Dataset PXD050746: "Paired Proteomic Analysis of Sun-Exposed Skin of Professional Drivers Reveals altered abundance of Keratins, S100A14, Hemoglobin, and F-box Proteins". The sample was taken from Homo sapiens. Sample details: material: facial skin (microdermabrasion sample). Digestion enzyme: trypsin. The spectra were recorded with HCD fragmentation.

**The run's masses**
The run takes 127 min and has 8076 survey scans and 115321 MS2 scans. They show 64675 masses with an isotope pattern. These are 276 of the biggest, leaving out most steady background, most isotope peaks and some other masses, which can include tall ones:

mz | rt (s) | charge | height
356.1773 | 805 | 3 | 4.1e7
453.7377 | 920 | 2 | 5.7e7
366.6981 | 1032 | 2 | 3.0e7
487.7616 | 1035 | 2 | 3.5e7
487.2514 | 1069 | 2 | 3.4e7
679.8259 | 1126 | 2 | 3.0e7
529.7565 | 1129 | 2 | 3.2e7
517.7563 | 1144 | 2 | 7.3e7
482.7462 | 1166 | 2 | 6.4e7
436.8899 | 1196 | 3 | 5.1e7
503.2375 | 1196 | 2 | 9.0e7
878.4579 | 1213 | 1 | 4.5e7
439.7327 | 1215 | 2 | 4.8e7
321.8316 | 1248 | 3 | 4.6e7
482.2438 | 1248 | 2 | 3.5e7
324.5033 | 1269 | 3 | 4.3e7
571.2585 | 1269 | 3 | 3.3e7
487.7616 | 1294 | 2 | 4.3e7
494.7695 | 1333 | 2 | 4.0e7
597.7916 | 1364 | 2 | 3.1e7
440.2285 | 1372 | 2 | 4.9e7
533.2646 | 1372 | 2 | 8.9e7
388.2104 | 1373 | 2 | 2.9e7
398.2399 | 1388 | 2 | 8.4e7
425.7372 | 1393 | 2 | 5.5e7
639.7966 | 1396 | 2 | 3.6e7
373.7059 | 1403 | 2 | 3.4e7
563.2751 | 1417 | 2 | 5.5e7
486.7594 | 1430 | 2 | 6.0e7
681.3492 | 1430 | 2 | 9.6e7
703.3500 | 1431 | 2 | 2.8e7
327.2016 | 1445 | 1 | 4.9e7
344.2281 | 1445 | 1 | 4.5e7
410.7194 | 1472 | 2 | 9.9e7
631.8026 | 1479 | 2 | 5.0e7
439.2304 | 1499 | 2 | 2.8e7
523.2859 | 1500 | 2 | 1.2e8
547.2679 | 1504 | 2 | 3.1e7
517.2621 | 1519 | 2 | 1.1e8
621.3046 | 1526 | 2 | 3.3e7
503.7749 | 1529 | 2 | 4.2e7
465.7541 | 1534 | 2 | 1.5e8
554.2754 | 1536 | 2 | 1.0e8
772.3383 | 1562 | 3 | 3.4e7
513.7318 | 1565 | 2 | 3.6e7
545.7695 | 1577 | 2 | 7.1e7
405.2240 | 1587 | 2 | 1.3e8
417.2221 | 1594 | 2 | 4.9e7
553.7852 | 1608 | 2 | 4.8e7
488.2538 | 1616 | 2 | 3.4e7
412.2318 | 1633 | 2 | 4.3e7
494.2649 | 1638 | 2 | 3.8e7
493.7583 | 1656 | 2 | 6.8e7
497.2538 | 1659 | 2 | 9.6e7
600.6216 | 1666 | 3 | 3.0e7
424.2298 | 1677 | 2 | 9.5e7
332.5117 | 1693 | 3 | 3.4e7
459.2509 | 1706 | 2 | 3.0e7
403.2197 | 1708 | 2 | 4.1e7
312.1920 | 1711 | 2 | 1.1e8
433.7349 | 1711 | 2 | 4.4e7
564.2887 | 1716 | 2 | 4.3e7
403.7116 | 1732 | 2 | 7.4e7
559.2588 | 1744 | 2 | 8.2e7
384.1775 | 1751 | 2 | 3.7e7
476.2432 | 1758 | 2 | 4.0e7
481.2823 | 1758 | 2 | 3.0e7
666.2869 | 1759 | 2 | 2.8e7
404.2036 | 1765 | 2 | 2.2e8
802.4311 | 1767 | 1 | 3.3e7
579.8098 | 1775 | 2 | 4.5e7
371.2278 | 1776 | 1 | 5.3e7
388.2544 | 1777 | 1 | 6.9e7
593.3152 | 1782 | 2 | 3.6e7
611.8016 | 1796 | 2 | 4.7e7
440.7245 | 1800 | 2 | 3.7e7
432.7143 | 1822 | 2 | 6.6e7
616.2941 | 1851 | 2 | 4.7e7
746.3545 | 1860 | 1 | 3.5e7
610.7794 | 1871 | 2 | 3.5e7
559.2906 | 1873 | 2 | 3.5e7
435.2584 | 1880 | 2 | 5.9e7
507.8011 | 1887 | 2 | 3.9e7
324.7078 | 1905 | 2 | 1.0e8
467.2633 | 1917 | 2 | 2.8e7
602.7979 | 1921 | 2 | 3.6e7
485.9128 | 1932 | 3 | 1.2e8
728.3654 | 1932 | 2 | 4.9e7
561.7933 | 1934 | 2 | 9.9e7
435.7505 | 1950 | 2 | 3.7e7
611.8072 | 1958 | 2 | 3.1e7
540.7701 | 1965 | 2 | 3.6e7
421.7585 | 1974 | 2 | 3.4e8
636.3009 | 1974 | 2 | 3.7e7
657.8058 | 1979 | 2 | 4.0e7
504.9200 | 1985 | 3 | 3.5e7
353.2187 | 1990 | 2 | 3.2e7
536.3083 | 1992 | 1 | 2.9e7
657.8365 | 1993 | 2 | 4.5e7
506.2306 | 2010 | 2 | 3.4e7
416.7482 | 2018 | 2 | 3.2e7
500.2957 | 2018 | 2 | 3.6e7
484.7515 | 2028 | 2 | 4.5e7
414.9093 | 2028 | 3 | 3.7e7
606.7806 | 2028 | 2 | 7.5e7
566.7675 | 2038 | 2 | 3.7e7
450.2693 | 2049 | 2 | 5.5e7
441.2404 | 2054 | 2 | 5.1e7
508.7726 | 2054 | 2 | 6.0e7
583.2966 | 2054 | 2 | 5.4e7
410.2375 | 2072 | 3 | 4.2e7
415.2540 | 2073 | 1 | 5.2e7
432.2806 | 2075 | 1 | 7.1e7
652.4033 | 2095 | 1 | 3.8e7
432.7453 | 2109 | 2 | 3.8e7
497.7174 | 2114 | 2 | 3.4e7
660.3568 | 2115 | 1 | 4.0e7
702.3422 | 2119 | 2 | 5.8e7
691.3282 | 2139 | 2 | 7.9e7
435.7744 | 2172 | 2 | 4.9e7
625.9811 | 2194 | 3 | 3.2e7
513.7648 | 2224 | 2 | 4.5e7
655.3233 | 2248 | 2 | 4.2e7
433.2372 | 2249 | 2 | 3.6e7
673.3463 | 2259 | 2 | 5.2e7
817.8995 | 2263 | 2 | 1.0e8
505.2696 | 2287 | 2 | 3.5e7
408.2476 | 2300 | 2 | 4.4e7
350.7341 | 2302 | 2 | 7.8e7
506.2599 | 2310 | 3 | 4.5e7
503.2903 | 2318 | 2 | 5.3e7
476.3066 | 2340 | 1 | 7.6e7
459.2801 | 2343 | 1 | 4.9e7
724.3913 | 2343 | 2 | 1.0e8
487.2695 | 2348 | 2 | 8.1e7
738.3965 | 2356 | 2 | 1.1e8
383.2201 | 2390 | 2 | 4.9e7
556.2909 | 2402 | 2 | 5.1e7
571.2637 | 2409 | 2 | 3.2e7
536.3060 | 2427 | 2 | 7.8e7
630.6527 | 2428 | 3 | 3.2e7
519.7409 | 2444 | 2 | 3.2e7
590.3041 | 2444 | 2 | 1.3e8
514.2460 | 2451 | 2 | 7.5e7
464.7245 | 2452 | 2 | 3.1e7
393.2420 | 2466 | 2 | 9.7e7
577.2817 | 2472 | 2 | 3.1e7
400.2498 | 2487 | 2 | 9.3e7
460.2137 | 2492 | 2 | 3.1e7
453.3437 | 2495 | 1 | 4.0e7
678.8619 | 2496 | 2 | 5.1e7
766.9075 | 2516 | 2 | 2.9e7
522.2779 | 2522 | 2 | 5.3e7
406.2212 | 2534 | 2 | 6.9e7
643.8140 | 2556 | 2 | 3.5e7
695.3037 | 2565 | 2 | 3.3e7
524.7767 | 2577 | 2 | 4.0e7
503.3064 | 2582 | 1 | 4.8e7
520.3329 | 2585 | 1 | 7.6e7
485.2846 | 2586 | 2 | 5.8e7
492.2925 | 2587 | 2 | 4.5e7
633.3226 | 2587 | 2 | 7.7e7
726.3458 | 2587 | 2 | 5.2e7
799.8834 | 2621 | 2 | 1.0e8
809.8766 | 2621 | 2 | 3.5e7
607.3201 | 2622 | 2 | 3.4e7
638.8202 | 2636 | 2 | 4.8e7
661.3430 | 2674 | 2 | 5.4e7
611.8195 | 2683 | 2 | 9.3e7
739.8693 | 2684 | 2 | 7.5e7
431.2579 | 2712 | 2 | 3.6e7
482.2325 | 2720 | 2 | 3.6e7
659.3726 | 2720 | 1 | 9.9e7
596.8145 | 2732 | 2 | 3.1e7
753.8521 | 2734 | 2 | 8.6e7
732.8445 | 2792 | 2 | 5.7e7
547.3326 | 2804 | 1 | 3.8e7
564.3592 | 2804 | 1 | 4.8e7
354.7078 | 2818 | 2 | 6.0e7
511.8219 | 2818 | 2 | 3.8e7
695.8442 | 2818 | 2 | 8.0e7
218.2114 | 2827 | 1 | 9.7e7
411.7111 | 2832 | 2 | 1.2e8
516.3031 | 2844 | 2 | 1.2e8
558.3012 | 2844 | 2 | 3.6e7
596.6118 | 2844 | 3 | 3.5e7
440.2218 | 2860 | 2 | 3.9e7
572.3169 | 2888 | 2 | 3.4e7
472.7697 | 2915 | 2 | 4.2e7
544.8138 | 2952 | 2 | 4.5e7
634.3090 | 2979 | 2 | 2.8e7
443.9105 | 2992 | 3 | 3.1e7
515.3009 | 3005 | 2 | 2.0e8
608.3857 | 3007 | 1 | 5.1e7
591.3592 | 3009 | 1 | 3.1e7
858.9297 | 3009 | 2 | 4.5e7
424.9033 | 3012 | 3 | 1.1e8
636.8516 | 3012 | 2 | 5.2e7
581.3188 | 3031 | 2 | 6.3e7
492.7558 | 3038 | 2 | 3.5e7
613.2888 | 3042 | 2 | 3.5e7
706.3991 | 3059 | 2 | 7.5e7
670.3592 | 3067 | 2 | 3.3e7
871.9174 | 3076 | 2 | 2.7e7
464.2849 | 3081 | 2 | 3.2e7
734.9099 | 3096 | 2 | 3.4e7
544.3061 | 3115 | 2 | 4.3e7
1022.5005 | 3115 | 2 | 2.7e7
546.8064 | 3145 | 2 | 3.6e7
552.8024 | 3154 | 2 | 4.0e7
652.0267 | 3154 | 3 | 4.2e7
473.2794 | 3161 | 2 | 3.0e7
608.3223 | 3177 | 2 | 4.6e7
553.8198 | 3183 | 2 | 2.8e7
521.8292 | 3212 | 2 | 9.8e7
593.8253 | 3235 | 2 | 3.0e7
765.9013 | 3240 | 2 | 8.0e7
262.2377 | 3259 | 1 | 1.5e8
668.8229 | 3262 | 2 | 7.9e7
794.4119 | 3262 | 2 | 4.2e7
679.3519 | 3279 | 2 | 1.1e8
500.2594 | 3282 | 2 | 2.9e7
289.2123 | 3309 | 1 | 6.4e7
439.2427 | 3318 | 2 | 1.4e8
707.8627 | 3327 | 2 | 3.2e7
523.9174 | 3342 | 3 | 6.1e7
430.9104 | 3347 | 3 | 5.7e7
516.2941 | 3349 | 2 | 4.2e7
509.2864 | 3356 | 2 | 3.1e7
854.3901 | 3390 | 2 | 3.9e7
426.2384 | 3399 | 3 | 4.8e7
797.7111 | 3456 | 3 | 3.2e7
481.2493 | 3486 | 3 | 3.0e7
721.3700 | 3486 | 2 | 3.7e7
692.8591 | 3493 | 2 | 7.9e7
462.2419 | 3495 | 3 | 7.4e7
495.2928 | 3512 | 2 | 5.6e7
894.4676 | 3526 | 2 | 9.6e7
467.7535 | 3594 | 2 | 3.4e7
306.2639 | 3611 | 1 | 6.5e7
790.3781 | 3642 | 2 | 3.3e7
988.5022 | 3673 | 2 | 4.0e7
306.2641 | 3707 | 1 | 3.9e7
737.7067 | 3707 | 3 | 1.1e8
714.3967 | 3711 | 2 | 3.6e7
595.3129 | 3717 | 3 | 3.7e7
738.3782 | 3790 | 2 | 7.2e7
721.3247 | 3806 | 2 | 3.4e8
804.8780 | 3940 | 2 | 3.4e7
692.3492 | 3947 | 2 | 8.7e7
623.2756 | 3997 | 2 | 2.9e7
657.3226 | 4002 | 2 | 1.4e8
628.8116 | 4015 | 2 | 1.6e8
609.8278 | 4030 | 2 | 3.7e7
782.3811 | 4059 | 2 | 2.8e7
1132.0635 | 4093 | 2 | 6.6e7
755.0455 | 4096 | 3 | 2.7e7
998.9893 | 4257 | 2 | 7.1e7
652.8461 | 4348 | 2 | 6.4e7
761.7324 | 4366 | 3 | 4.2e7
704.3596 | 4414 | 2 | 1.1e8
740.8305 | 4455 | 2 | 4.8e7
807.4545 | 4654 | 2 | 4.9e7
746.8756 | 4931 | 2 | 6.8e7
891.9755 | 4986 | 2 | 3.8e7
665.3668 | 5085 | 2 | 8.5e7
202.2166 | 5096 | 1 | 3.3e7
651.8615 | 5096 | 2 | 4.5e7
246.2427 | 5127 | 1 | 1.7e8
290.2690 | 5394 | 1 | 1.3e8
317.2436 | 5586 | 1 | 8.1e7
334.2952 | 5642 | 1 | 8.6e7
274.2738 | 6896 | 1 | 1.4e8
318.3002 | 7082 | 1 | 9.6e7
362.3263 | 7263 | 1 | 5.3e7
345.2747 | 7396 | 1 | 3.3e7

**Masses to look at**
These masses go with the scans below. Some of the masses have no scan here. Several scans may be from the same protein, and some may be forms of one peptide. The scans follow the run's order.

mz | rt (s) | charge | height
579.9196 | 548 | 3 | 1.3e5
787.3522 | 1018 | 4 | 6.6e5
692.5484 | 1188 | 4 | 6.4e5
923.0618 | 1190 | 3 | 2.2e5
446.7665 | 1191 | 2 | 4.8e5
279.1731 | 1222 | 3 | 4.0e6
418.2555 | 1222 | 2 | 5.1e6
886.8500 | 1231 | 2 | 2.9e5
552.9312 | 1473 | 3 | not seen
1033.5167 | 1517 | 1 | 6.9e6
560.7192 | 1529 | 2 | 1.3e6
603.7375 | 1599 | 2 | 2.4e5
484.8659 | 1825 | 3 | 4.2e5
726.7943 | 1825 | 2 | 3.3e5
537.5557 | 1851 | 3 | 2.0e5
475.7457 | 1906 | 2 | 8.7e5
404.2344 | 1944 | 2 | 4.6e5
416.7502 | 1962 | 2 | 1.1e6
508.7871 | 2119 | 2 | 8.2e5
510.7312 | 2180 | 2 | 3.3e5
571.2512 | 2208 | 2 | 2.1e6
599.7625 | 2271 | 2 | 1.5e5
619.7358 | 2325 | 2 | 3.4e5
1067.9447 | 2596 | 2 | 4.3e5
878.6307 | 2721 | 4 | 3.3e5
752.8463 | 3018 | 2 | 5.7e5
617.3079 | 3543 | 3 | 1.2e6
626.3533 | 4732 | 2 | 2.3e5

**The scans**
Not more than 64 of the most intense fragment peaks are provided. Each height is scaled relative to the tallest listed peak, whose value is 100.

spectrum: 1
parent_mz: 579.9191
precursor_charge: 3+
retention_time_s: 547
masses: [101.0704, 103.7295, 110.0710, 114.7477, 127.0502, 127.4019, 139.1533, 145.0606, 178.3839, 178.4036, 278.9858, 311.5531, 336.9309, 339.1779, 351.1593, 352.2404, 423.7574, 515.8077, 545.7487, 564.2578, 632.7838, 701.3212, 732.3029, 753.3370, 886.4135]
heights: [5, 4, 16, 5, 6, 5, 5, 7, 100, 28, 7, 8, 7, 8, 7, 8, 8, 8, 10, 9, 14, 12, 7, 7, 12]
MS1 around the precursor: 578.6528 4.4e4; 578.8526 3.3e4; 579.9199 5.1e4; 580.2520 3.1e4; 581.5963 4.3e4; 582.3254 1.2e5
Peak identities: y6 564.2578, y7 +H 701.3212, y7++ 351.1593, y9 +GQ 886.4135, y11++ +GF 545.7487, y13++ +SS 632.7838, b2 +GS 145.0606, b2-H2O 127.0502, immonium Q 101.0704, immonium H 110.0710
Putative IDs:
* GSGSGQSSGFGQHESGSGK (high, 90%)
Source protein: Filaggrin-2 (FLG2, Q5D862)

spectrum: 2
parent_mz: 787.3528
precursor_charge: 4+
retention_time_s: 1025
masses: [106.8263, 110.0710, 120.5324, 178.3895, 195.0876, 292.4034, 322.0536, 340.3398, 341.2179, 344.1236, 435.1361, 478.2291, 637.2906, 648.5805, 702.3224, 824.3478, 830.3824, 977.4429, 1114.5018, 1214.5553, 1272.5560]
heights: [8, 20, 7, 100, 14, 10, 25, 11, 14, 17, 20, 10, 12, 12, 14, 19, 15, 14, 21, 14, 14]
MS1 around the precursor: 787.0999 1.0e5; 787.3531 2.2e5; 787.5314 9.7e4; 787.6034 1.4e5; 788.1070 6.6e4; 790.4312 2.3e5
Peak identities: y4 478.2291, y6 +SH 702.3224, y7 +Q 830.3824, y8 +F 977.4429, y9 +H 1114.5018, y11 +AS 1272.5560, b2 +HG 195.0876, b8 824.3478, immonium H 110.0710
Putative IDs:
* HGHSGYGQSTQ(deam)TGSRSSRASHFQSHSSER isolated at M+2 (low, 45%)
* HGHSGYGQSTQTGSRSSRASHFQSHSSER isolated at M+3 (very low, 30%)
* HGHSGYGQ(deam)STQTGSRSSRASHFQSHSSER isolated at M+2 (very low, 15%)
Source protein: Filaggrin-2 (FLG2, Q5D862)

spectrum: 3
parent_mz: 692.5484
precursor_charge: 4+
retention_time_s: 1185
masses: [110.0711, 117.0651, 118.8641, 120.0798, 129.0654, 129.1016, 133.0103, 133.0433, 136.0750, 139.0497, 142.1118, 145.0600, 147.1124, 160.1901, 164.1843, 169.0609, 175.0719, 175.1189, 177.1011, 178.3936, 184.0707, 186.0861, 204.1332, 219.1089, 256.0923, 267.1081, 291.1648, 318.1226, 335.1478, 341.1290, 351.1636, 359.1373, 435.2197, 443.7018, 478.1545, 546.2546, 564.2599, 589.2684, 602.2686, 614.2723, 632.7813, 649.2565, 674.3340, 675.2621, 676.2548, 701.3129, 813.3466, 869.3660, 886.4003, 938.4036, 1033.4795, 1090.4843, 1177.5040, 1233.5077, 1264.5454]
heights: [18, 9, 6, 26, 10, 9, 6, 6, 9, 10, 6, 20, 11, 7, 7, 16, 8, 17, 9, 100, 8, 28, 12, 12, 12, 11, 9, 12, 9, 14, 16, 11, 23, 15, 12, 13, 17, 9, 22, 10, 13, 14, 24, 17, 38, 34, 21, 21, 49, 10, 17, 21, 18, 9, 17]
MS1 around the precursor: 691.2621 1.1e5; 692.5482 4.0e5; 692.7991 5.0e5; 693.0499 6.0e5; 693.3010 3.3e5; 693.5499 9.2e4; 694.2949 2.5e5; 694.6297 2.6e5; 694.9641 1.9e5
Against scan 1, this peptide measures about 1029.43 Da heavier. The peaks in common include scan 1's b2, y6, y7, y7++, y9 and y13++.
Peak identities: y1 +K 147.1124, y2 +G 204.1332, y3 +S 291.1648, y5 +SG 435.2197, y6 +E 564.2599, y7 +H 701.3129, y7++ 351.1636, y9 +GQ 886.4003, y9++ 443.7018, y10 +F 1033.4795, y11 +G 1090.4843, y12 +S 1177.5040, y12++ 589.2684, y13 +S 1264.5454, y13++ 632.7813, y19++ 869.3660, y26+++ 813.3466, b2 +GS 145.0600, y1-H2O 129.1016, y6-H2O 546.2546, b3-H2O 184.0707, a2 117.0651, int(SS) 175.0719, int(GQ) 186.0861, int(HE) 267.1081, immonium H 110.0711, immonium F 120.0798
Putative IDs:
* GSGQSSGFGQHGSGSGQSSGFGQHESGSGK (high, 90%)
Source protein: Filaggrin-2 (FLG2, Q5D862)

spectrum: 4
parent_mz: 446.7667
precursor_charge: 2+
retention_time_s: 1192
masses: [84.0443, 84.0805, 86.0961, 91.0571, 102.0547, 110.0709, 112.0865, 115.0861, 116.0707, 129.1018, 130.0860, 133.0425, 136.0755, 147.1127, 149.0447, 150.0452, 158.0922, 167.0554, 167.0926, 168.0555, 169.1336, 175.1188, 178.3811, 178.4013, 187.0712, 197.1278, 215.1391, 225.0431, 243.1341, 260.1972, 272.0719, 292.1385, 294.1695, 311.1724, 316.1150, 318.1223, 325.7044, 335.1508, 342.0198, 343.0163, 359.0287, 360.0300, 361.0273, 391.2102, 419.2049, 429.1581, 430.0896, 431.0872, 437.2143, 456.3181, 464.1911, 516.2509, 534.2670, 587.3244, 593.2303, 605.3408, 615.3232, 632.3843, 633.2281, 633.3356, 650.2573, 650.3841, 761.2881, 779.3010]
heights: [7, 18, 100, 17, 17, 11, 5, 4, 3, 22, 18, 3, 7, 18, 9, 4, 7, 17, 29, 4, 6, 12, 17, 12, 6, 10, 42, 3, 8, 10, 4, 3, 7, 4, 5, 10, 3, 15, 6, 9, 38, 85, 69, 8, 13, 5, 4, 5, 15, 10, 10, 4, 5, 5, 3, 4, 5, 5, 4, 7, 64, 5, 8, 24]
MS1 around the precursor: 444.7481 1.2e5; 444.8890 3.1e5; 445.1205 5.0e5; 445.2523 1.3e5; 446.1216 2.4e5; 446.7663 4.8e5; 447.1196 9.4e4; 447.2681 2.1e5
Peak identities: y1 +K 147.1127, y2 +L 260.1972, y4 +PV 456.3181, y5++ +H(cam) 325.7044, b2 +EL 243.1341, b3 +H(cam) 437.2143, b4 +P 534.2670, b5 +V 633.3356, y1-H2O 129.1018, y1-NH3 130.0860, b3-H2O 419.2049, b5-H2O 615.3232, a1 102.0547, a2 215.1391, a5 605.3408, int(H(cam)PV) 391.2102, immonium E-H2O 84.0443, immonium K-NH3 84.0805, immonium L/I 86.0961, immonium H 110.0709
Putative IDs:
* ELH(cam)PVLK (low, 45%)
Source protein: Filaggrin-2 (FLG2, Q5D862), if the peptide is right

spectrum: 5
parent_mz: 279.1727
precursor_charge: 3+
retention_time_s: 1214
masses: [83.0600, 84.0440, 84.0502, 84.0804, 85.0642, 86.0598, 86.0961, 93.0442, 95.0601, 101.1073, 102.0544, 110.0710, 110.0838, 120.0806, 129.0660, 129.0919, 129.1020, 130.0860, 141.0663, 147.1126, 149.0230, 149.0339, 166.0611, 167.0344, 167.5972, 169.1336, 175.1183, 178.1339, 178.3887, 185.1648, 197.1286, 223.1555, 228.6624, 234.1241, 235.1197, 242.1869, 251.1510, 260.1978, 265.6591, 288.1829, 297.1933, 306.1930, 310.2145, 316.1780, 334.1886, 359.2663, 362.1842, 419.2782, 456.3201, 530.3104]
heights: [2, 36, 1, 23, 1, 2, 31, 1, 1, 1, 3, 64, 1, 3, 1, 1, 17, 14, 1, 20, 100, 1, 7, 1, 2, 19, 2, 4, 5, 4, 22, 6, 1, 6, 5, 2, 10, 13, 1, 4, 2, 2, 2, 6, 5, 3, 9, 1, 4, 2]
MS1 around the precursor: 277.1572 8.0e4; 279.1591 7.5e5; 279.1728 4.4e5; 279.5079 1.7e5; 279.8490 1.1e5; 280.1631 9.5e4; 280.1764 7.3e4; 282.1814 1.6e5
Peak identities: y1 +K 147.1126, y2 +L 260.1978, y3 +V 359.2663, y4 +P 456.3201, y4++ 228.6624, y5++ +H 297.1933, y1-H2O 129.1020, y1-NH3 130.0860, y2-H2O 242.1869, b3-H2O 362.1842, a1 102.0544, int(PVL) 310.2145, int(HPV) 334.1886, immonium E-H2O 84.0440, immonium K-NH3 84.0804, immonium L/I 86.0961, immonium K 101.1073, immonium H 110.0710
Putative IDs:
* ELHPVLK (very high, 99%)
Source protein: Filaggrin-2 (FLG2, Q5D862)

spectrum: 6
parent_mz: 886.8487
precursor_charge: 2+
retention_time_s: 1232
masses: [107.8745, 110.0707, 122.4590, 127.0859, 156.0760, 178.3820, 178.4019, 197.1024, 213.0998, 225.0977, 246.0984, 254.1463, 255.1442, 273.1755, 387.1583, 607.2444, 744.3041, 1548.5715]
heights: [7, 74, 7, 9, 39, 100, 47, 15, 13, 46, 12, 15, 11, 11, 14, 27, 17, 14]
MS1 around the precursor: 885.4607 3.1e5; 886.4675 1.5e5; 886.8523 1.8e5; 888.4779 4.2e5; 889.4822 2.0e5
Peak identities: y1 +H 156.0760, y2 +G 213.0998, y4 +SS 387.1583, y6 +GY 607.2444, y7 +H 744.3041, y14 1548.5715, b2 +HS 225.0977, a2 197.1024, immonium H 110.0707
Putative IDs:
* HSSWSEGEEHGYSSGH (high, 90%)
Source protein: Filaggrin-2 (FLG2, Q5D862)

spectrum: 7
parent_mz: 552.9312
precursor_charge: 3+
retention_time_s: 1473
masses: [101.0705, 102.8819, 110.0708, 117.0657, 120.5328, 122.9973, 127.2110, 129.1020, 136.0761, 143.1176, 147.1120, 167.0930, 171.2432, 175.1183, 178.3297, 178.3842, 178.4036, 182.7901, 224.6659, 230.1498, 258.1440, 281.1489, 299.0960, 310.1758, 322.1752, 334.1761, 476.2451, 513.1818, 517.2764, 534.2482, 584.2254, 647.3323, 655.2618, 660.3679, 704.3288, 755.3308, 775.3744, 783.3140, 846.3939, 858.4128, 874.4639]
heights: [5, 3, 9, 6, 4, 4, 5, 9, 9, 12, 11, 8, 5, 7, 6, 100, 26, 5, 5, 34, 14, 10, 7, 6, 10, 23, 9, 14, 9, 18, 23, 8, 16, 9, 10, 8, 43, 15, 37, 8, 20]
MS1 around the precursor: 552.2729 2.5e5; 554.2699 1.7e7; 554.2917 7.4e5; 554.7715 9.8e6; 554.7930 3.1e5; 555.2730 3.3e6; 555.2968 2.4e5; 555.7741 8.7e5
Peak identities: y1 +K 147.1120, y4 +NSQ 476.2451, y6 +AL 660.3679, y8 +VD 874.4639, b4 513.1818, b5 +A 584.2254, b6 +A 655.2618, b7 +Q 783.3140, y1-H2O 129.1020, y2-NH3 258.1440, y6-NH3++ 322.1752, a1 167.0930, immonium Q 101.0705, immonium H 110.0708
Putative IDs:
* (cam)-HGTC(cam)AAQVDALNSQK (low, 60%)
* H(cam)GTC(cam)AAQVDALNSQK (very low, 15%)
Source protein: Ribonuclease T2 (RNASET2, O00584), if the peptide is right

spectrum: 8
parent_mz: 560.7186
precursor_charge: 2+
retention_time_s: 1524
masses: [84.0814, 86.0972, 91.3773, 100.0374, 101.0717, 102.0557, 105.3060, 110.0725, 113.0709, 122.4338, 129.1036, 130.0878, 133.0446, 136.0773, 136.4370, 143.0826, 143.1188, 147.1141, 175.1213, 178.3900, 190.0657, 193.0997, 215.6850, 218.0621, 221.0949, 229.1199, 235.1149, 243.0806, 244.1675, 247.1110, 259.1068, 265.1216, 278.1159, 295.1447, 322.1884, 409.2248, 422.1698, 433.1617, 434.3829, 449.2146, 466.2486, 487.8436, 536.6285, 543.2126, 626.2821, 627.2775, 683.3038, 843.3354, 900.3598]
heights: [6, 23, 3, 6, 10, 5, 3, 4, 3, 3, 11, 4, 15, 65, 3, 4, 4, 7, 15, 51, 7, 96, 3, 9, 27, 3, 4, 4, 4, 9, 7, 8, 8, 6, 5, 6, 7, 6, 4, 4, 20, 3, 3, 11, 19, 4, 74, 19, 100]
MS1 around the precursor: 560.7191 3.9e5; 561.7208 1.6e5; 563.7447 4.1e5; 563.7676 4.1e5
Peak identities: y1 +R 175.1213, y2 +F 322.1884, y3 +S 409.2248, y4 +G 466.2486, y5 +C(cam) 626.2821, y6 +G 683.3038, y7 +C(cam) 843.3354, y7++ 422.1698, y8 +G 900.3598, b2 +GY 221.0949, b3 +G 278.1159, y4-NH3 449.2146, a2 193.0997, int(GC(cam)-CO) 190.0657, int(GC(cam)) 218.0621, immonium C(cam) 133.0446, immonium Y 136.0773
Putative IDs:
* GYGC(cam)GC(cam)GSFR (very high, 99%)
Source protein: Keratin-associated protein 19-5 (KRTAP19-5, Q3LI72) (or a close relative)

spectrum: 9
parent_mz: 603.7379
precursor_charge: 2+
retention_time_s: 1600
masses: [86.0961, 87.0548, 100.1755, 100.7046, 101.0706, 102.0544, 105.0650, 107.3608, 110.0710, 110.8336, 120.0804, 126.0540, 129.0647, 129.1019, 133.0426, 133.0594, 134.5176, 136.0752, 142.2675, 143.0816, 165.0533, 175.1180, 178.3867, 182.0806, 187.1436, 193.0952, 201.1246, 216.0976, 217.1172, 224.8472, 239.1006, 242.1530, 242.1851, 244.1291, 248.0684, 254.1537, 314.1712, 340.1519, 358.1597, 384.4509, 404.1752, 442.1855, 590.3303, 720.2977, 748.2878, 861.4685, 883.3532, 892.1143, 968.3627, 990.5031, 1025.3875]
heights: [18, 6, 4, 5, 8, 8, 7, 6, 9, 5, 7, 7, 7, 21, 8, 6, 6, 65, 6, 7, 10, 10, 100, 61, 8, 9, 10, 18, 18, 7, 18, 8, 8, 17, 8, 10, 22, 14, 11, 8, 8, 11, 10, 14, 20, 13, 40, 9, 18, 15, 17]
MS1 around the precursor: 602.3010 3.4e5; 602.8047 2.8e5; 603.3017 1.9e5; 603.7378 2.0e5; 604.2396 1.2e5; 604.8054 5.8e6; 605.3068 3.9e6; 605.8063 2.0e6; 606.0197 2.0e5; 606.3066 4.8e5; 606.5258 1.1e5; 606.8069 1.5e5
Peak identities: y1 +Y 182.0806, y2 +G 239.1006, b2 +SC(cam) 248.0684, b3 +R 404.1752, b6 +PSC(cam) 748.2878, b8 +YG 968.3627, b9 +G 1025.3875, immonium C(cam) 133.0426, immonium Y 136.0752
Putative IDs:
* SC(cam)RPSC(cam)YGGY (very high, 99%)
Source protein: Keratin-associated protein 19-5 (KRTAP19-5, Q3LI72) (or a close relative)

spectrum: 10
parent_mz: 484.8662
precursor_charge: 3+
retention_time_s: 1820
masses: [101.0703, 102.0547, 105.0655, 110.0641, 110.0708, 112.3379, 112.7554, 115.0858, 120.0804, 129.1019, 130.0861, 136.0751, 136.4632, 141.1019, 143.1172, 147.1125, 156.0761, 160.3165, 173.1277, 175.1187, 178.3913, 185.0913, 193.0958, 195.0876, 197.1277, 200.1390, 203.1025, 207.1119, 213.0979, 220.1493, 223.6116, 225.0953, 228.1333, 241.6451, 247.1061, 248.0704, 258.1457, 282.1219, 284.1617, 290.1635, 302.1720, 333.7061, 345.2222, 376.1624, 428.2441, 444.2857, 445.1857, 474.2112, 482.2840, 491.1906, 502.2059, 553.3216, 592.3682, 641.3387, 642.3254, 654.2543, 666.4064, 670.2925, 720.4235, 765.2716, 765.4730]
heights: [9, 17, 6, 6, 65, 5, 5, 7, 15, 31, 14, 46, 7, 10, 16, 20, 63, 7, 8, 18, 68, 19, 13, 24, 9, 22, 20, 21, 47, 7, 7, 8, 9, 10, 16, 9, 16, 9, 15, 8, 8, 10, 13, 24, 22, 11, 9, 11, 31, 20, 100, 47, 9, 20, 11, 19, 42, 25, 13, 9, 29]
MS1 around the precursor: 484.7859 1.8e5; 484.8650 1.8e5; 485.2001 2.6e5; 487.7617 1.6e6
Peak identities: y1 +H 156.0761, y2 +G 213.0979, y3 +Y 376.1624, y4 +D 491.1906, y5 +Y 654.2543, b2 +HG 195.0876, b3 +S 282.1219, b4 +Y 445.1857, b5 +G 502.2059, b7 +PA 670.2925, y6-H2O 765.2716, a5 474.2112, immonium E 102.0547, immonium H 110.0708, immonium Y 136.0751
Putative IDs:
* HGSYGPAEYDYGH (very high, 99%)
Source protein: Filaggrin-2 (FLG2, Q5D862)

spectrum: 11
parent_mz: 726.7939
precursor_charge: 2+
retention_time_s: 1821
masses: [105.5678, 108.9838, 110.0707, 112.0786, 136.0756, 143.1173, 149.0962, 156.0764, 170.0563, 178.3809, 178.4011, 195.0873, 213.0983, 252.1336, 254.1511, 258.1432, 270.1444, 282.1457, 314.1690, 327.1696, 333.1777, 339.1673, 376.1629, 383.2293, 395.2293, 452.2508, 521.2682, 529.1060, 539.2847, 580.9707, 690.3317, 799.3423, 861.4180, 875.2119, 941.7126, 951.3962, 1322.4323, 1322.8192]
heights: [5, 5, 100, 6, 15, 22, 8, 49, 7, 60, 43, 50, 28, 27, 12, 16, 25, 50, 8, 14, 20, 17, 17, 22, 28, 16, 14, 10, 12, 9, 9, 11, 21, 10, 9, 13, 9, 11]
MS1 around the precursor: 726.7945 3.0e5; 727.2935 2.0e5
The same neutral mass as scan 10, in a different charge state and at about the same time. Shared peaks include scan 10's b2, y1, y2 and y3.
Peak identities: y1 +H 156.0764, y2 +G 213.0983, y3 +Y 376.1629, y8 951.3962, b2 +HG 195.0873, b8 799.3423, immonium H 110.0707, immonium Y 136.0756
Putative IDs:
* HGSYGPAEYDYGH (very high, 99%)
Source protein: Filaggrin-2 (FLG2, Q5D862)

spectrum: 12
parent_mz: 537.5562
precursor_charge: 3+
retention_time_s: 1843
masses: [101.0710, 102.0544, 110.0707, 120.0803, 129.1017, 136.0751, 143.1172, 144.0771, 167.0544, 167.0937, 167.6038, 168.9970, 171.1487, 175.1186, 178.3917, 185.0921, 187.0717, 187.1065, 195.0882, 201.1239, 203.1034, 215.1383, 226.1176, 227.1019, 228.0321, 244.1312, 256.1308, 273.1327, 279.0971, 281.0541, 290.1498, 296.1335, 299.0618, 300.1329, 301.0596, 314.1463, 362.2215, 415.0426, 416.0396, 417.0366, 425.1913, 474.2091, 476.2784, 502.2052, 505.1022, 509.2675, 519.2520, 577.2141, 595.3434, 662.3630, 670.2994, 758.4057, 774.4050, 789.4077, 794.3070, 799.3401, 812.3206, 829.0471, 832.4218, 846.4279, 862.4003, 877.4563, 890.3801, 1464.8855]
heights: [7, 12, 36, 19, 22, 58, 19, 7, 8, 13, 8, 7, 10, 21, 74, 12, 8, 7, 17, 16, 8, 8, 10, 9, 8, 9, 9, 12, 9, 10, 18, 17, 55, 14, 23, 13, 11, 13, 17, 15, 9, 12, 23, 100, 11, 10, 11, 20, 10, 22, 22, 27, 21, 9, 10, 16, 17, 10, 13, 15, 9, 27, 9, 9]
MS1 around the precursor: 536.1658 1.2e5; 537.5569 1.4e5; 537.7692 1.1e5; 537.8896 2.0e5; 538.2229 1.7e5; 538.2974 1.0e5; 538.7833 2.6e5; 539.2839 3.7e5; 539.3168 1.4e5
Against scan 10, the neutral mass is about 158.07 Da heavier. Shared peaks include scan 10's b2, b5 and b7. Shifted by that mass: that scan's y1 to 314.1463 (y3 here), y5 to 812.3206 (y7 here).
Peak identities: y3 +HTG 314.1463, y7 812.3206, b2 +HG 195.0882, b5 +SYG 502.2052, b6++ +P 300.1329, b7 +A 670.2994, b8 +E 799.3401, y3-H2O 296.1335, y7-H2O 794.3070, a2 167.0937, a5 474.2091, int(GPA) 226.1176, immonium E 102.0544, immonium H 110.0707, immonium Y 136.0751
Putative IDs:
* HGSYGPAEYDYGHTG (high, 85%)
Source protein: Filaggrin-2 (FLG2, Q5D862)

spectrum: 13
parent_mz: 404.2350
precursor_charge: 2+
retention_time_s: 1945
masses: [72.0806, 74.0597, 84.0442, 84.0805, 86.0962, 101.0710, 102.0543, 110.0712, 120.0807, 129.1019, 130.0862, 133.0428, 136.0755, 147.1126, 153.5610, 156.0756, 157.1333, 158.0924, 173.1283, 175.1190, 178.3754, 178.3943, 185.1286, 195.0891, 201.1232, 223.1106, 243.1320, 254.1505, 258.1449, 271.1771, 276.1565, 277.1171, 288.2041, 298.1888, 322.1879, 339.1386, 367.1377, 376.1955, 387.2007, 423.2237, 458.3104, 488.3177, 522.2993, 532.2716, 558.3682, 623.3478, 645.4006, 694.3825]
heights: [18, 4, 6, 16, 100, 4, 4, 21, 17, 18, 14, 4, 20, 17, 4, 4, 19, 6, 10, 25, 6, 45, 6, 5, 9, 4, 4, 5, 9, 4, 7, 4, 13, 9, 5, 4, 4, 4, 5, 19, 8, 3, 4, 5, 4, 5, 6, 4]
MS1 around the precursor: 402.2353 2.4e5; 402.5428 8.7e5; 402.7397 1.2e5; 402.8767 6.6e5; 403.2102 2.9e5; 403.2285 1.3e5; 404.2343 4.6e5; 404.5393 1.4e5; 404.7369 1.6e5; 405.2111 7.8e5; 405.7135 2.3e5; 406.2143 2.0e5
Peak identities: y1 +K 147.1126, y2 +E 276.1565, y3 +F 423.2237, y4 +V 522.2993, y5 +T 623.3478, y6 +A 694.3825, b2 +LA 185.1286, y1-H2O 129.1019, y1-NH3 130.0862, y2-H2O 258.1449, a2 157.1333, int(TV-CO) 173.1283, int(TV) 201.1232, int(FE) 277.1171, immonium V 72.0806, immonium T 74.0597, immonium E-H2O 84.0442, immonium K-NH3 84.0805, immonium L/I 86.0962, immonium E 102.0543, immonium F 120.0807
Putative IDs:
* LATVFEK (very high, 99%)
Source protein: Protein S100-A7A (S100A7A, Q86SG5)

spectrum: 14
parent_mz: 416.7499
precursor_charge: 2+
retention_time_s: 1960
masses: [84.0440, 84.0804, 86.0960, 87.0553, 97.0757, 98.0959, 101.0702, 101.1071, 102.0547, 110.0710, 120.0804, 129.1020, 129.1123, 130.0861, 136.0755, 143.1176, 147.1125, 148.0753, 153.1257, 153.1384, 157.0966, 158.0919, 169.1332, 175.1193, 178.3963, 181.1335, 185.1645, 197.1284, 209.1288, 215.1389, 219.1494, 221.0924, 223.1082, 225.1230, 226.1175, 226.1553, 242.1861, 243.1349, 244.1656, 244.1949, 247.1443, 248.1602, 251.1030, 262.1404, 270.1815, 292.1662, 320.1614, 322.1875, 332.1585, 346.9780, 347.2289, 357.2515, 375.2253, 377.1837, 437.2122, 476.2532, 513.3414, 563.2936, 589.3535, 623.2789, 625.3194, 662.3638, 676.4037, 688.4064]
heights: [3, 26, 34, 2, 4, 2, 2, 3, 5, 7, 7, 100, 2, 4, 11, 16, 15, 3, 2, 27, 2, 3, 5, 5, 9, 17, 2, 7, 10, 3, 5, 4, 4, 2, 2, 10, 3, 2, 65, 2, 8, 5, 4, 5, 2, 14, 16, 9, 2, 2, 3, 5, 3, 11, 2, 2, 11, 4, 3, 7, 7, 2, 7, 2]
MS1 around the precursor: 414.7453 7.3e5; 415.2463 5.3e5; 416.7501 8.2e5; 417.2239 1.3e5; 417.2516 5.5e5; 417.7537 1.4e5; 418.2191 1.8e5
Peak identities: y1 +K 147.1125, y2 +P 244.1656, y3 +I 357.2515, y5 +GV 513.3414, y6 +Y 676.4037, b1 +(cam)-V 157.0966, b2 +Y 320.1614, b3 +G 377.1837, b4 +V 476.2532, y1-NH3 130.0861, y2-H2O 226.1553, a1 129.1020, a2 292.1662, int(YG) 221.0924, int(GVI) 270.1815, immonium K-NH3 84.0804, immonium L/I 86.0960, immonium K 101.1071, immonium Y 136.0755
Putative IDs:
* (cam)-VYGVIPK (high, 90%)
Source protein: Ribonuclease T2 (RNASET2, O00584)

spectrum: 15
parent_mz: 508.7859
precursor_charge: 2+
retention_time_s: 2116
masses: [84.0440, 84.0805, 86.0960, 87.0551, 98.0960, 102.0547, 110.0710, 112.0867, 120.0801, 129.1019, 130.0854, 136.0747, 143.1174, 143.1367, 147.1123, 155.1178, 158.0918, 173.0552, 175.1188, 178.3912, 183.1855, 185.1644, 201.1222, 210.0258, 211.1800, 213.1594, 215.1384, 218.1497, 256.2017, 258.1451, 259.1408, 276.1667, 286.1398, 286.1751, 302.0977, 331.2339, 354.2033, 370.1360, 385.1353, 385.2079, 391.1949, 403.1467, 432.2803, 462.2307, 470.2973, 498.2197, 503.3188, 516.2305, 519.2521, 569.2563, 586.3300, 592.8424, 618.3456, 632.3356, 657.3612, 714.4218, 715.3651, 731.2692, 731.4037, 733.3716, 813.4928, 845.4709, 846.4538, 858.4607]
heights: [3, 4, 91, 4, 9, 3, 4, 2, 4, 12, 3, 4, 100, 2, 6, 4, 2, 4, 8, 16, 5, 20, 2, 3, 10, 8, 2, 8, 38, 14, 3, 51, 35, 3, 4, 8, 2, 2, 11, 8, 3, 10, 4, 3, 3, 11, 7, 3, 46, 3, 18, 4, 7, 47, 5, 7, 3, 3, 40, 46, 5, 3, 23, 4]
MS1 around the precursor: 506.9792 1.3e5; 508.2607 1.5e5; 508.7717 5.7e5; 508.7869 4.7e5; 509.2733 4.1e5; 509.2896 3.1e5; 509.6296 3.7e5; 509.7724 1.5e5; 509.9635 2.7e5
Peak identities: y1 +K 147.1123, y2 +A 218.1497, y3 +L 331.2339, y4 +T 432.2803, y5 +A 503.3188, y6 +D 618.3456, y7 +D 733.3716, y8 +L 846.4538, y1-H2O 129.1019, y1-NH3 130.0854, y2-NH3 201.1222, y7-H2O 715.3651, a1 143.1174, a2 256.2017, int(TL) 215.1384, int(ATL) 286.1751, int(DDA) 302.0977, int(DDAT) 403.1467, immonium K-NH3 84.0805, immonium L/I 86.0960
Putative IDs:
* (cam)-LLDDATLAK (high, 85%)
Source protein: Keratin, type I cuticular Ha8 (KRT38, O76015) (or a close relative)

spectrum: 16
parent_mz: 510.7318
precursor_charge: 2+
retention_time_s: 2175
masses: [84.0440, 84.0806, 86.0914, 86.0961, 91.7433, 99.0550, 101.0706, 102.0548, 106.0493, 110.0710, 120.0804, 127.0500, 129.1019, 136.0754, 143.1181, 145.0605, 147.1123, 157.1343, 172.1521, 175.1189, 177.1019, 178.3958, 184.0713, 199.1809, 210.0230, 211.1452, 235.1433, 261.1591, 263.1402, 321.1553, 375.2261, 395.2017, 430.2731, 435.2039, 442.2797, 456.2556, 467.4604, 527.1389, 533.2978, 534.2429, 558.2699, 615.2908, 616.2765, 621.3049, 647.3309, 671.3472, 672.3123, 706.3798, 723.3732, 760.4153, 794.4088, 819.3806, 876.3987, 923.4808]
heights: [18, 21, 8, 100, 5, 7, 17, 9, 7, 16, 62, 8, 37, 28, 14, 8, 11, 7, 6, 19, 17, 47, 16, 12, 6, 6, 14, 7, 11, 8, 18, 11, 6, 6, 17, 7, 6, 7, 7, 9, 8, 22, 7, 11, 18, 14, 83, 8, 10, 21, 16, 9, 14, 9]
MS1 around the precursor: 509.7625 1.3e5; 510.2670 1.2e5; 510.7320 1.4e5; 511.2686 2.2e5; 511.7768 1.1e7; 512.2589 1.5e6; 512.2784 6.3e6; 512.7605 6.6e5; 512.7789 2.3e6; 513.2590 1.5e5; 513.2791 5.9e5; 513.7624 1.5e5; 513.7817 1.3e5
Peak identities: y1 +R 175.1189, y3 +GY 395.2017, y4 +Y 558.2699, y5 +G 615.2908, y6 +G 672.3123, y7 +F 819.3806, y8 +G 876.3987, b2 +GS 145.0605, y2-NH3 321.1553, b2-H2O 127.0500, b3-H2O 184.0713, immonium F 120.0804, immonium Y 136.0754
Putative IDs:
* GSGFGGYGYR (very high, 99%)
Source protein: Keratin-associated protein 19-5 (KRTAP19-5, Q3LI72) (or a close relative)

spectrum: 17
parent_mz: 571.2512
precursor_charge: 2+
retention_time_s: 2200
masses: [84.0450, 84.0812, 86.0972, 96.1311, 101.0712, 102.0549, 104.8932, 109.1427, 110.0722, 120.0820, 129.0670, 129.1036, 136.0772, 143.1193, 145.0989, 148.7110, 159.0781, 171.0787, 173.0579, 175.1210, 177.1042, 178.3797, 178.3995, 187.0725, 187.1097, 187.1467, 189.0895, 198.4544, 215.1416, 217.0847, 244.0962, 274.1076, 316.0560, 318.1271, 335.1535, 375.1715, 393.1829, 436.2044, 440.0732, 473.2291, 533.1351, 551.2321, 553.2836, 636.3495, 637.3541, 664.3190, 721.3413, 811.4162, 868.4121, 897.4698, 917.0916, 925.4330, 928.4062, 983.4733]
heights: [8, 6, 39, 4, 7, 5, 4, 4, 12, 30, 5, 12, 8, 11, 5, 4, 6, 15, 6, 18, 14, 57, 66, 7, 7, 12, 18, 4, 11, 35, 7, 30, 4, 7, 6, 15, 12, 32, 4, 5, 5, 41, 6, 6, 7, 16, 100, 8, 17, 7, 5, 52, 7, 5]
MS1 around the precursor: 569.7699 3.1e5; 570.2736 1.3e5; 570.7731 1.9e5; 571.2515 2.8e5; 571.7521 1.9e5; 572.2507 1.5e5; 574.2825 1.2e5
Peak identities: y1 +R 175.1210, y2 +C(cam) 335.1535, y3 +T 436.2044, y4 +D 551.2321, y5 +I 664.3190, y6 +G 721.3413, y7 +F 868.4121, y8 +G 925.4330, b2 +TD 217.0847, b3 +G 274.1076, y2-NH3 318.1271, a2 189.0895, int(DG) 173.0579, immonium L/I 86.0972, immonium F 120.0820
Putative IDs:
* TDGFGIDTC(cam)R (very high, 99%)
Source protein: Calpain small subunit 1 (CAPNS1, P04632)

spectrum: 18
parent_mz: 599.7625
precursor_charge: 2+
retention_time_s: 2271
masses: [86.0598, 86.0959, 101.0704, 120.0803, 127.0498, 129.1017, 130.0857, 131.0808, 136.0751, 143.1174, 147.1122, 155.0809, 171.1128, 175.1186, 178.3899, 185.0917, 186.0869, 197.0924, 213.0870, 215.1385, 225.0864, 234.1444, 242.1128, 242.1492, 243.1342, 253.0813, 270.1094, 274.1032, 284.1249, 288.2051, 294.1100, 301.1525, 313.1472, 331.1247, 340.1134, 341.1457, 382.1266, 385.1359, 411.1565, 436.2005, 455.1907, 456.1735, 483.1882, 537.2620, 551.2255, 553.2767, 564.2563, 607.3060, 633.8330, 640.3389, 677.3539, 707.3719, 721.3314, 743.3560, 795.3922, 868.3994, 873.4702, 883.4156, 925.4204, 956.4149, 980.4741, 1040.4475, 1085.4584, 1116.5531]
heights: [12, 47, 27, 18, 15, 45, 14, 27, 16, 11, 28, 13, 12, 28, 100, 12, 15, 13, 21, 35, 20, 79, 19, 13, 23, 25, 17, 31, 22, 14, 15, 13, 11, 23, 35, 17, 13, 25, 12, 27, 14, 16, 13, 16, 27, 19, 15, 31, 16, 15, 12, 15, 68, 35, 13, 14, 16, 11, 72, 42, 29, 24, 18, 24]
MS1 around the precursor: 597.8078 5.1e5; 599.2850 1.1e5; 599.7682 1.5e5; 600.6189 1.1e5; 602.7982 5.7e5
Relative to scan 17, this peptide measures about 57.02 Da heavier. Recurring here: scan 17's y1, y3, y4, y6, y7 and y8. Shifted by that mass: scan 17's b2 to 274.1032, b3 to 331.1247.
Peak identities: y1 +R 175.1186, y3 +TC(cam) 436.2005, y4 +D 551.2255, y6 +GI 721.3314, y7 +F 868.3994, y8 +G 925.4204, y9 +D 1040.4475, b2 +(cam)-TD 274.1032, b3 +G 331.1247, a1 131.0808, immonium L/I 86.0959, immonium F 120.0803
Putative IDs:
* (cam)-TDGFGIDTC(cam)R (high, 85%)
Source protein: Calpain small subunit 1 (CAPNS1, P04632)

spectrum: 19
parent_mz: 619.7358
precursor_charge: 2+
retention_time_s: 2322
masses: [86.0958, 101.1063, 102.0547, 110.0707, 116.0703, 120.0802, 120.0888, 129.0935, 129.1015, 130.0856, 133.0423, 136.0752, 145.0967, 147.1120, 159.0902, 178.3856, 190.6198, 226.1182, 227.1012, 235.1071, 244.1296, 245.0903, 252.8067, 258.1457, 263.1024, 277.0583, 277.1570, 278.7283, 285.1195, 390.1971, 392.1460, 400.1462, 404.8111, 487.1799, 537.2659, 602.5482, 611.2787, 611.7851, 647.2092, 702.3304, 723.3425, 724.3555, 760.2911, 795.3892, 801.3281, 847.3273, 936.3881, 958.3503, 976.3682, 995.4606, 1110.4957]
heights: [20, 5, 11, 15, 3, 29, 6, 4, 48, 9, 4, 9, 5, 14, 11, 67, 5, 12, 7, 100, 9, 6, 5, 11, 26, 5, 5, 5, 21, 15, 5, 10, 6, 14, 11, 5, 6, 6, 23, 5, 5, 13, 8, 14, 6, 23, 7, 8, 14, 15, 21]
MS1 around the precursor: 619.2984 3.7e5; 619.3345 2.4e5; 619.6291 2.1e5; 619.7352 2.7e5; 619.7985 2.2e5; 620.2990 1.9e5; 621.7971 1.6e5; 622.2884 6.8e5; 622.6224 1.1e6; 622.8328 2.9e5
Peak identities: y2 +HE 285.1195, y3 +D 400.1462, y4 +S 487.1799, y5 +C(cam) 647.2092, y6 +L 760.2911, y7 +S 847.3273, y8 +E 976.3682, b2 +DF 263.1024, b3 +E 392.1460, y8-H2O 958.3503, b2-H2O 245.0903, a2 235.1071, immonium L/I 86.0958, immonium E 102.0547, immonium H 110.0707, immonium F 120.0802, immonium C(cam) 133.0423
Putative IDs:
* DFESLC(cam)SDHE (very high, 99%)
Source protein: Uridylate-specific endoribonuclease (ENDOU, P21128)

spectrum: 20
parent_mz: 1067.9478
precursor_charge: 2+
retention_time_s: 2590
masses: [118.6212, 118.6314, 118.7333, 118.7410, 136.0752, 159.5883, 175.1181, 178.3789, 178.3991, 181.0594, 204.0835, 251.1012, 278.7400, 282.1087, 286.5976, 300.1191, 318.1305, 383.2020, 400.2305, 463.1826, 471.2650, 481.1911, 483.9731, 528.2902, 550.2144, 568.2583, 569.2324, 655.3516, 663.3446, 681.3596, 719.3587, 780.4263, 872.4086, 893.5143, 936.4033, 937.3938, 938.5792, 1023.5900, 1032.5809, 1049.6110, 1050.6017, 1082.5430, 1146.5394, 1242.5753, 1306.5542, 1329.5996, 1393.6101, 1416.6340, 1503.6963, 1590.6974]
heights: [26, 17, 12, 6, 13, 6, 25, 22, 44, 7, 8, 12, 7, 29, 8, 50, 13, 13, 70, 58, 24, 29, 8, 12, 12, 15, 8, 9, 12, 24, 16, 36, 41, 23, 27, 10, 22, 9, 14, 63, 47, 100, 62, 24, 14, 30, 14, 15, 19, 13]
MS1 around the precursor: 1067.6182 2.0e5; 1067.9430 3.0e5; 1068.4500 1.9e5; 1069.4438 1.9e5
Peak identities: y1 +R 175.1181, y4 +PGA 400.2305, y5 +A 471.2650, y7 +TM(ox) 719.3587, y9 +GC(cam) 936.4033, y11 +PL 1146.5394, y12 +C(cam) 1306.5542, y13 +S 1393.6101, b3 +(ac)-TSS 318.1305, b4 +Y 481.1911, y4-NH3 383.2020, y7-CH4SO 655.3516, y9-CH4SO 872.4086, y11-CH4SO 1082.5430, y12-CH4SO 1242.5753, y13-CH4SO 1329.5996, y14-CH4SO 1416.6340, y16-CH4SO 1590.6974, b3-H2O 300.1191, b4-H2O 463.1826, b5-H2O 550.2144, immonium Y 136.0752
Putative IDs:
* (ac)-TSSYSSSSC(cam)PLGC(cam)TM(ox)APGAR (very high, 99%)
Source protein: Keratin, type I cuticular Ha8 (KRT38, O76015) (or a close relative)

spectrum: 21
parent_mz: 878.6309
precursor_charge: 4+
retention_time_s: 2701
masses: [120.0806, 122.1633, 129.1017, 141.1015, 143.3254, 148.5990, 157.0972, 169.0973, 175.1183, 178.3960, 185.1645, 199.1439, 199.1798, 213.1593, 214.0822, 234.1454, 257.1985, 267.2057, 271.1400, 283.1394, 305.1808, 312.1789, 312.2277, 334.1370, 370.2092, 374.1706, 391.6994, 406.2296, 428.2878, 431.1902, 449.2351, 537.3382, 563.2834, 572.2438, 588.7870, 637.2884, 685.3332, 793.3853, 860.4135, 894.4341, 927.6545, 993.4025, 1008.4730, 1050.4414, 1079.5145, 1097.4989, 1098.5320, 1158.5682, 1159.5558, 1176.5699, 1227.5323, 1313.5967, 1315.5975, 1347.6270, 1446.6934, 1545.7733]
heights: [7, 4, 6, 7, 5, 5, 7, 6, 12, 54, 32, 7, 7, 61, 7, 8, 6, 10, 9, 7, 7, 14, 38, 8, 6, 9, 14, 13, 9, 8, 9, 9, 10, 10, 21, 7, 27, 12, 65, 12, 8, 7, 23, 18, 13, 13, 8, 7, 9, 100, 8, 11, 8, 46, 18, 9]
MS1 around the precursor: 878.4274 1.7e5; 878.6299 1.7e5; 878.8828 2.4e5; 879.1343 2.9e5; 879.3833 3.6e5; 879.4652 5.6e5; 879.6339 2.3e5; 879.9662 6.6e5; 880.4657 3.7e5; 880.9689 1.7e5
Peak identities: y1 +R 175.1183, y2 +H 312.1789, y3 +H 449.2351, y4 +N 563.2834, y9 1097.4989, y11 +SE 1313.5967, y20++ 1050.4414, b5 572.2438, b6 +L 685.3332, y19-NH3++ 993.4025, a2 157.0972, immonium F 120.0806
Putative IDs:
* SPVQC(cam)LPPASSGC(cam)APSSGGC(cam)GPSSEGGC(cam)FLNHHR (high, 90%)
Source protein: Late cornified envelope protein 3D (LCE3D, Q9BYE3)

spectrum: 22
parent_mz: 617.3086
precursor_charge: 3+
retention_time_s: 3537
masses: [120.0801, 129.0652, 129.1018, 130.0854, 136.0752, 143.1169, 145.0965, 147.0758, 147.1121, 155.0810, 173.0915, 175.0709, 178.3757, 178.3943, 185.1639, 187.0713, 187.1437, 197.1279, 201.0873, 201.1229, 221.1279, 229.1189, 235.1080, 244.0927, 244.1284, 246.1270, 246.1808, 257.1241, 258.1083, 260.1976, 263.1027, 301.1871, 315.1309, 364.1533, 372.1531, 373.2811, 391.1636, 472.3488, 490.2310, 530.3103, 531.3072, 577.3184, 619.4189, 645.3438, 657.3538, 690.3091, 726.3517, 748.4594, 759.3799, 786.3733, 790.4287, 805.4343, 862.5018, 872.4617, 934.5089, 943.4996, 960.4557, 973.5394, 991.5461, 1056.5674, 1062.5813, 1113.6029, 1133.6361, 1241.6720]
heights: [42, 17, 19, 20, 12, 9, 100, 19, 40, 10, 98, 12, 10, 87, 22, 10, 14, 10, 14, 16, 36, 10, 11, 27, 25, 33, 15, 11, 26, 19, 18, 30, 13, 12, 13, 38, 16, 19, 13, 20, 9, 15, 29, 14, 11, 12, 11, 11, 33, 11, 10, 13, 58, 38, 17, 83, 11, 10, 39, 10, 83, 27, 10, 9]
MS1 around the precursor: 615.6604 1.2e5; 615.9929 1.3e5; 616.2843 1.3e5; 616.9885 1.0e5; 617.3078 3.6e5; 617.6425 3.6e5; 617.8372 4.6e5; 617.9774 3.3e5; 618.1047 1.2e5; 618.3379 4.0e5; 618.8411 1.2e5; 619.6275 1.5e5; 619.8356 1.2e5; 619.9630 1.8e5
Peak identities: y1 +K 147.1121, y2 +L 260.1976, y3 +I 373.2811, y3++ 187.1437, b2 +QQ 257.1241, b8 786.3733, y1-H2O 129.1018, y1-NH3 130.0854
Putative IDs:
* QQNSSVAAPM(ox)M(ox)VSNILK (low, 60%)
Source protein: Mediator of RNA polymerase II transcription subunit 14 (MED14, O60244), if the peptide is right
Likely co-fragmented peptide: TAAENEFVLLK/2 at m/z 617.84, with b2 173.0915, b3 244.1284, y4 472.3488, y5 619.4189, y6 748.4594, y7 862.5018, y8 991.5461, y9 1062.5813

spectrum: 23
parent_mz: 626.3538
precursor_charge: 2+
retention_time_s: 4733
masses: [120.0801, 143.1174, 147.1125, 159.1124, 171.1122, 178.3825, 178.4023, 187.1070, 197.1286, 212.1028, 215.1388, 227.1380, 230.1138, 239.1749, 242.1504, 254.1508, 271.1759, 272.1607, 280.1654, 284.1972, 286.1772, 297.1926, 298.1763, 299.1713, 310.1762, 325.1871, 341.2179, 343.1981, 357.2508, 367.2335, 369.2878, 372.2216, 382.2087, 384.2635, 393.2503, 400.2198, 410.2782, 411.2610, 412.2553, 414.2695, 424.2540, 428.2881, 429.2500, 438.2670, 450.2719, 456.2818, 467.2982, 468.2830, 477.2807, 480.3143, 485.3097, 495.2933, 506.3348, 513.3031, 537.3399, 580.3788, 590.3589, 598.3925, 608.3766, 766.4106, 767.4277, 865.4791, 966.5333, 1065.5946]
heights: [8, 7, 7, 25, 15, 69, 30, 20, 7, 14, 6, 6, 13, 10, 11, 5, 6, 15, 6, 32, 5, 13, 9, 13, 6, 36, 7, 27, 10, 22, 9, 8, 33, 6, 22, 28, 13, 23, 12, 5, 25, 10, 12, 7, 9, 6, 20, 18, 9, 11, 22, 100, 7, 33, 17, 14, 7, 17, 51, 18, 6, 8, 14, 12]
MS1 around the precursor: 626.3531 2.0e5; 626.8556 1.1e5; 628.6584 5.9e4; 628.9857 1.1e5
Peak identities: y1 +K 147.1125, y2 +Y 310.1762, y6 766.4106, y7 +V 865.4791, y8 +T 966.5333, y9 +V 1065.5946, b2 +SV 187.1070, b3 +V 286.1772, b5-H2O 468.2830, a2 159.1124, immonium F 120.0801
Putative IDs:
* SVVTVID(-h2o)VFYK (very low, 35%)
Source protein: Filaggrin-2 (FLG2, Q5D862), if the peptide is right

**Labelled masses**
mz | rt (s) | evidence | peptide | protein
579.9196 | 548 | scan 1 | GSGSGQSSGFGQHESGSGK | FLG2
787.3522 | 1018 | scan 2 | HGHSGYGQSTQ(deam)TGSRSSRASHFQSHSSER isolated at M+2 (uncertain) | FLG2
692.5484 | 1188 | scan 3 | GSGQSSGFGQHGSGSGQSSGFGQHESGSGK | FLG2
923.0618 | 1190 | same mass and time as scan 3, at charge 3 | GSGQSSGFGQHGSGSGQSSGFGQHESGSGK | FLG2
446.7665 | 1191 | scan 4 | ELH(cam)PVLK (only a guess) | FLG2, if the peptide is right
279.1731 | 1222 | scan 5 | ELHPVLK | FLG2
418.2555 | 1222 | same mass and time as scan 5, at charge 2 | ELHPVLK | FLG2
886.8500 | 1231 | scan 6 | HSSWSEGEEHGYSSGH | FLG2
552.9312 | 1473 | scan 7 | (cam)-HGTC(cam)AAQVDALNSQK (uncertain) | RNASET2, if the peptide is right
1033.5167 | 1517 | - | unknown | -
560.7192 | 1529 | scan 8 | GYGC(cam)GC(cam)GSFR | KRTAP19-5 (or a close relative)
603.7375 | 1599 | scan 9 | SC(cam)RPSC(cam)YGGY | KRTAP19-5 (or a close relative)
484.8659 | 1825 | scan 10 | HGSYGPAEYDYGH | FLG2
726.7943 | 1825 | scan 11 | HGSYGPAEYDYGH | FLG2
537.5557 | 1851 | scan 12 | HGSYGPAEYDYGHTG | FLG2
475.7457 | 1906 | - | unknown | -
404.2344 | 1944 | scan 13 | LATVFEK | S100A7A
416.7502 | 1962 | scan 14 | (cam)-VYGVIPK | RNASET2
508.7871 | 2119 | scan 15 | (cam)-LLDDATLAK | KRT38 (or a close relative)
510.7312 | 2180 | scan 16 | GSGFGGYGYR | KRTAP19-5 (or a close relative)
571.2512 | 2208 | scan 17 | TDGFGIDTC(cam)R | CAPNS1
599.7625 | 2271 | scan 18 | (cam)-TDGFGIDTC(cam)R | CAPNS1
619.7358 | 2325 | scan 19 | DFESLC(cam)SDHE | ENDOU
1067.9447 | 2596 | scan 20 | (ac)-TSSYSSSSC(cam)PLGC(cam)TM(ox)APGAR | KRT38 (or a close relative)
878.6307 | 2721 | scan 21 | SPVQC(cam)LPPASSGC(cam)APSSGGC(cam)GPSSEGGC(cam)FLNHHR | LCE3D
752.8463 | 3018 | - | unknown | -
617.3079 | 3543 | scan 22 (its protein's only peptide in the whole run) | QQNSSVAAPM(ox)M(ox)VSNILK (uncertain) | MED14, if the peptide is right (rests on one peptide)
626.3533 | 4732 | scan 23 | SVVTVID(-h2o)VFYK (only a guess) | FLG2, if the peptide is right

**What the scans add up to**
- Scans 1, 2, 3, 5, 6, 10, 11 and 12: 7 peptides of Filaggrin-2 (FLG2, Q5D862). These scans cover residues 40-46, 131-146, 954-983, 2307-2335 and 2346-2360 of its 2391 residues. Scans 4 and 23 may belong here too.
- Scans 8, 9 and 16: 3 peptides of Keratin-associated protein 19-5 (KRTAP19-5, Q3LI72). These scans cover residues 24-33 and 47-66 of its 72 residues. 1 of the peptides could also come from a close relative.
- Scans 15 and 20: 2 peptides of Keratin, type I cuticular Ha8 (KRT38, O76015). These scans cover residues 2-21 and 213-221 of its 456 residues. 1 of the peptides could also come from a close relative.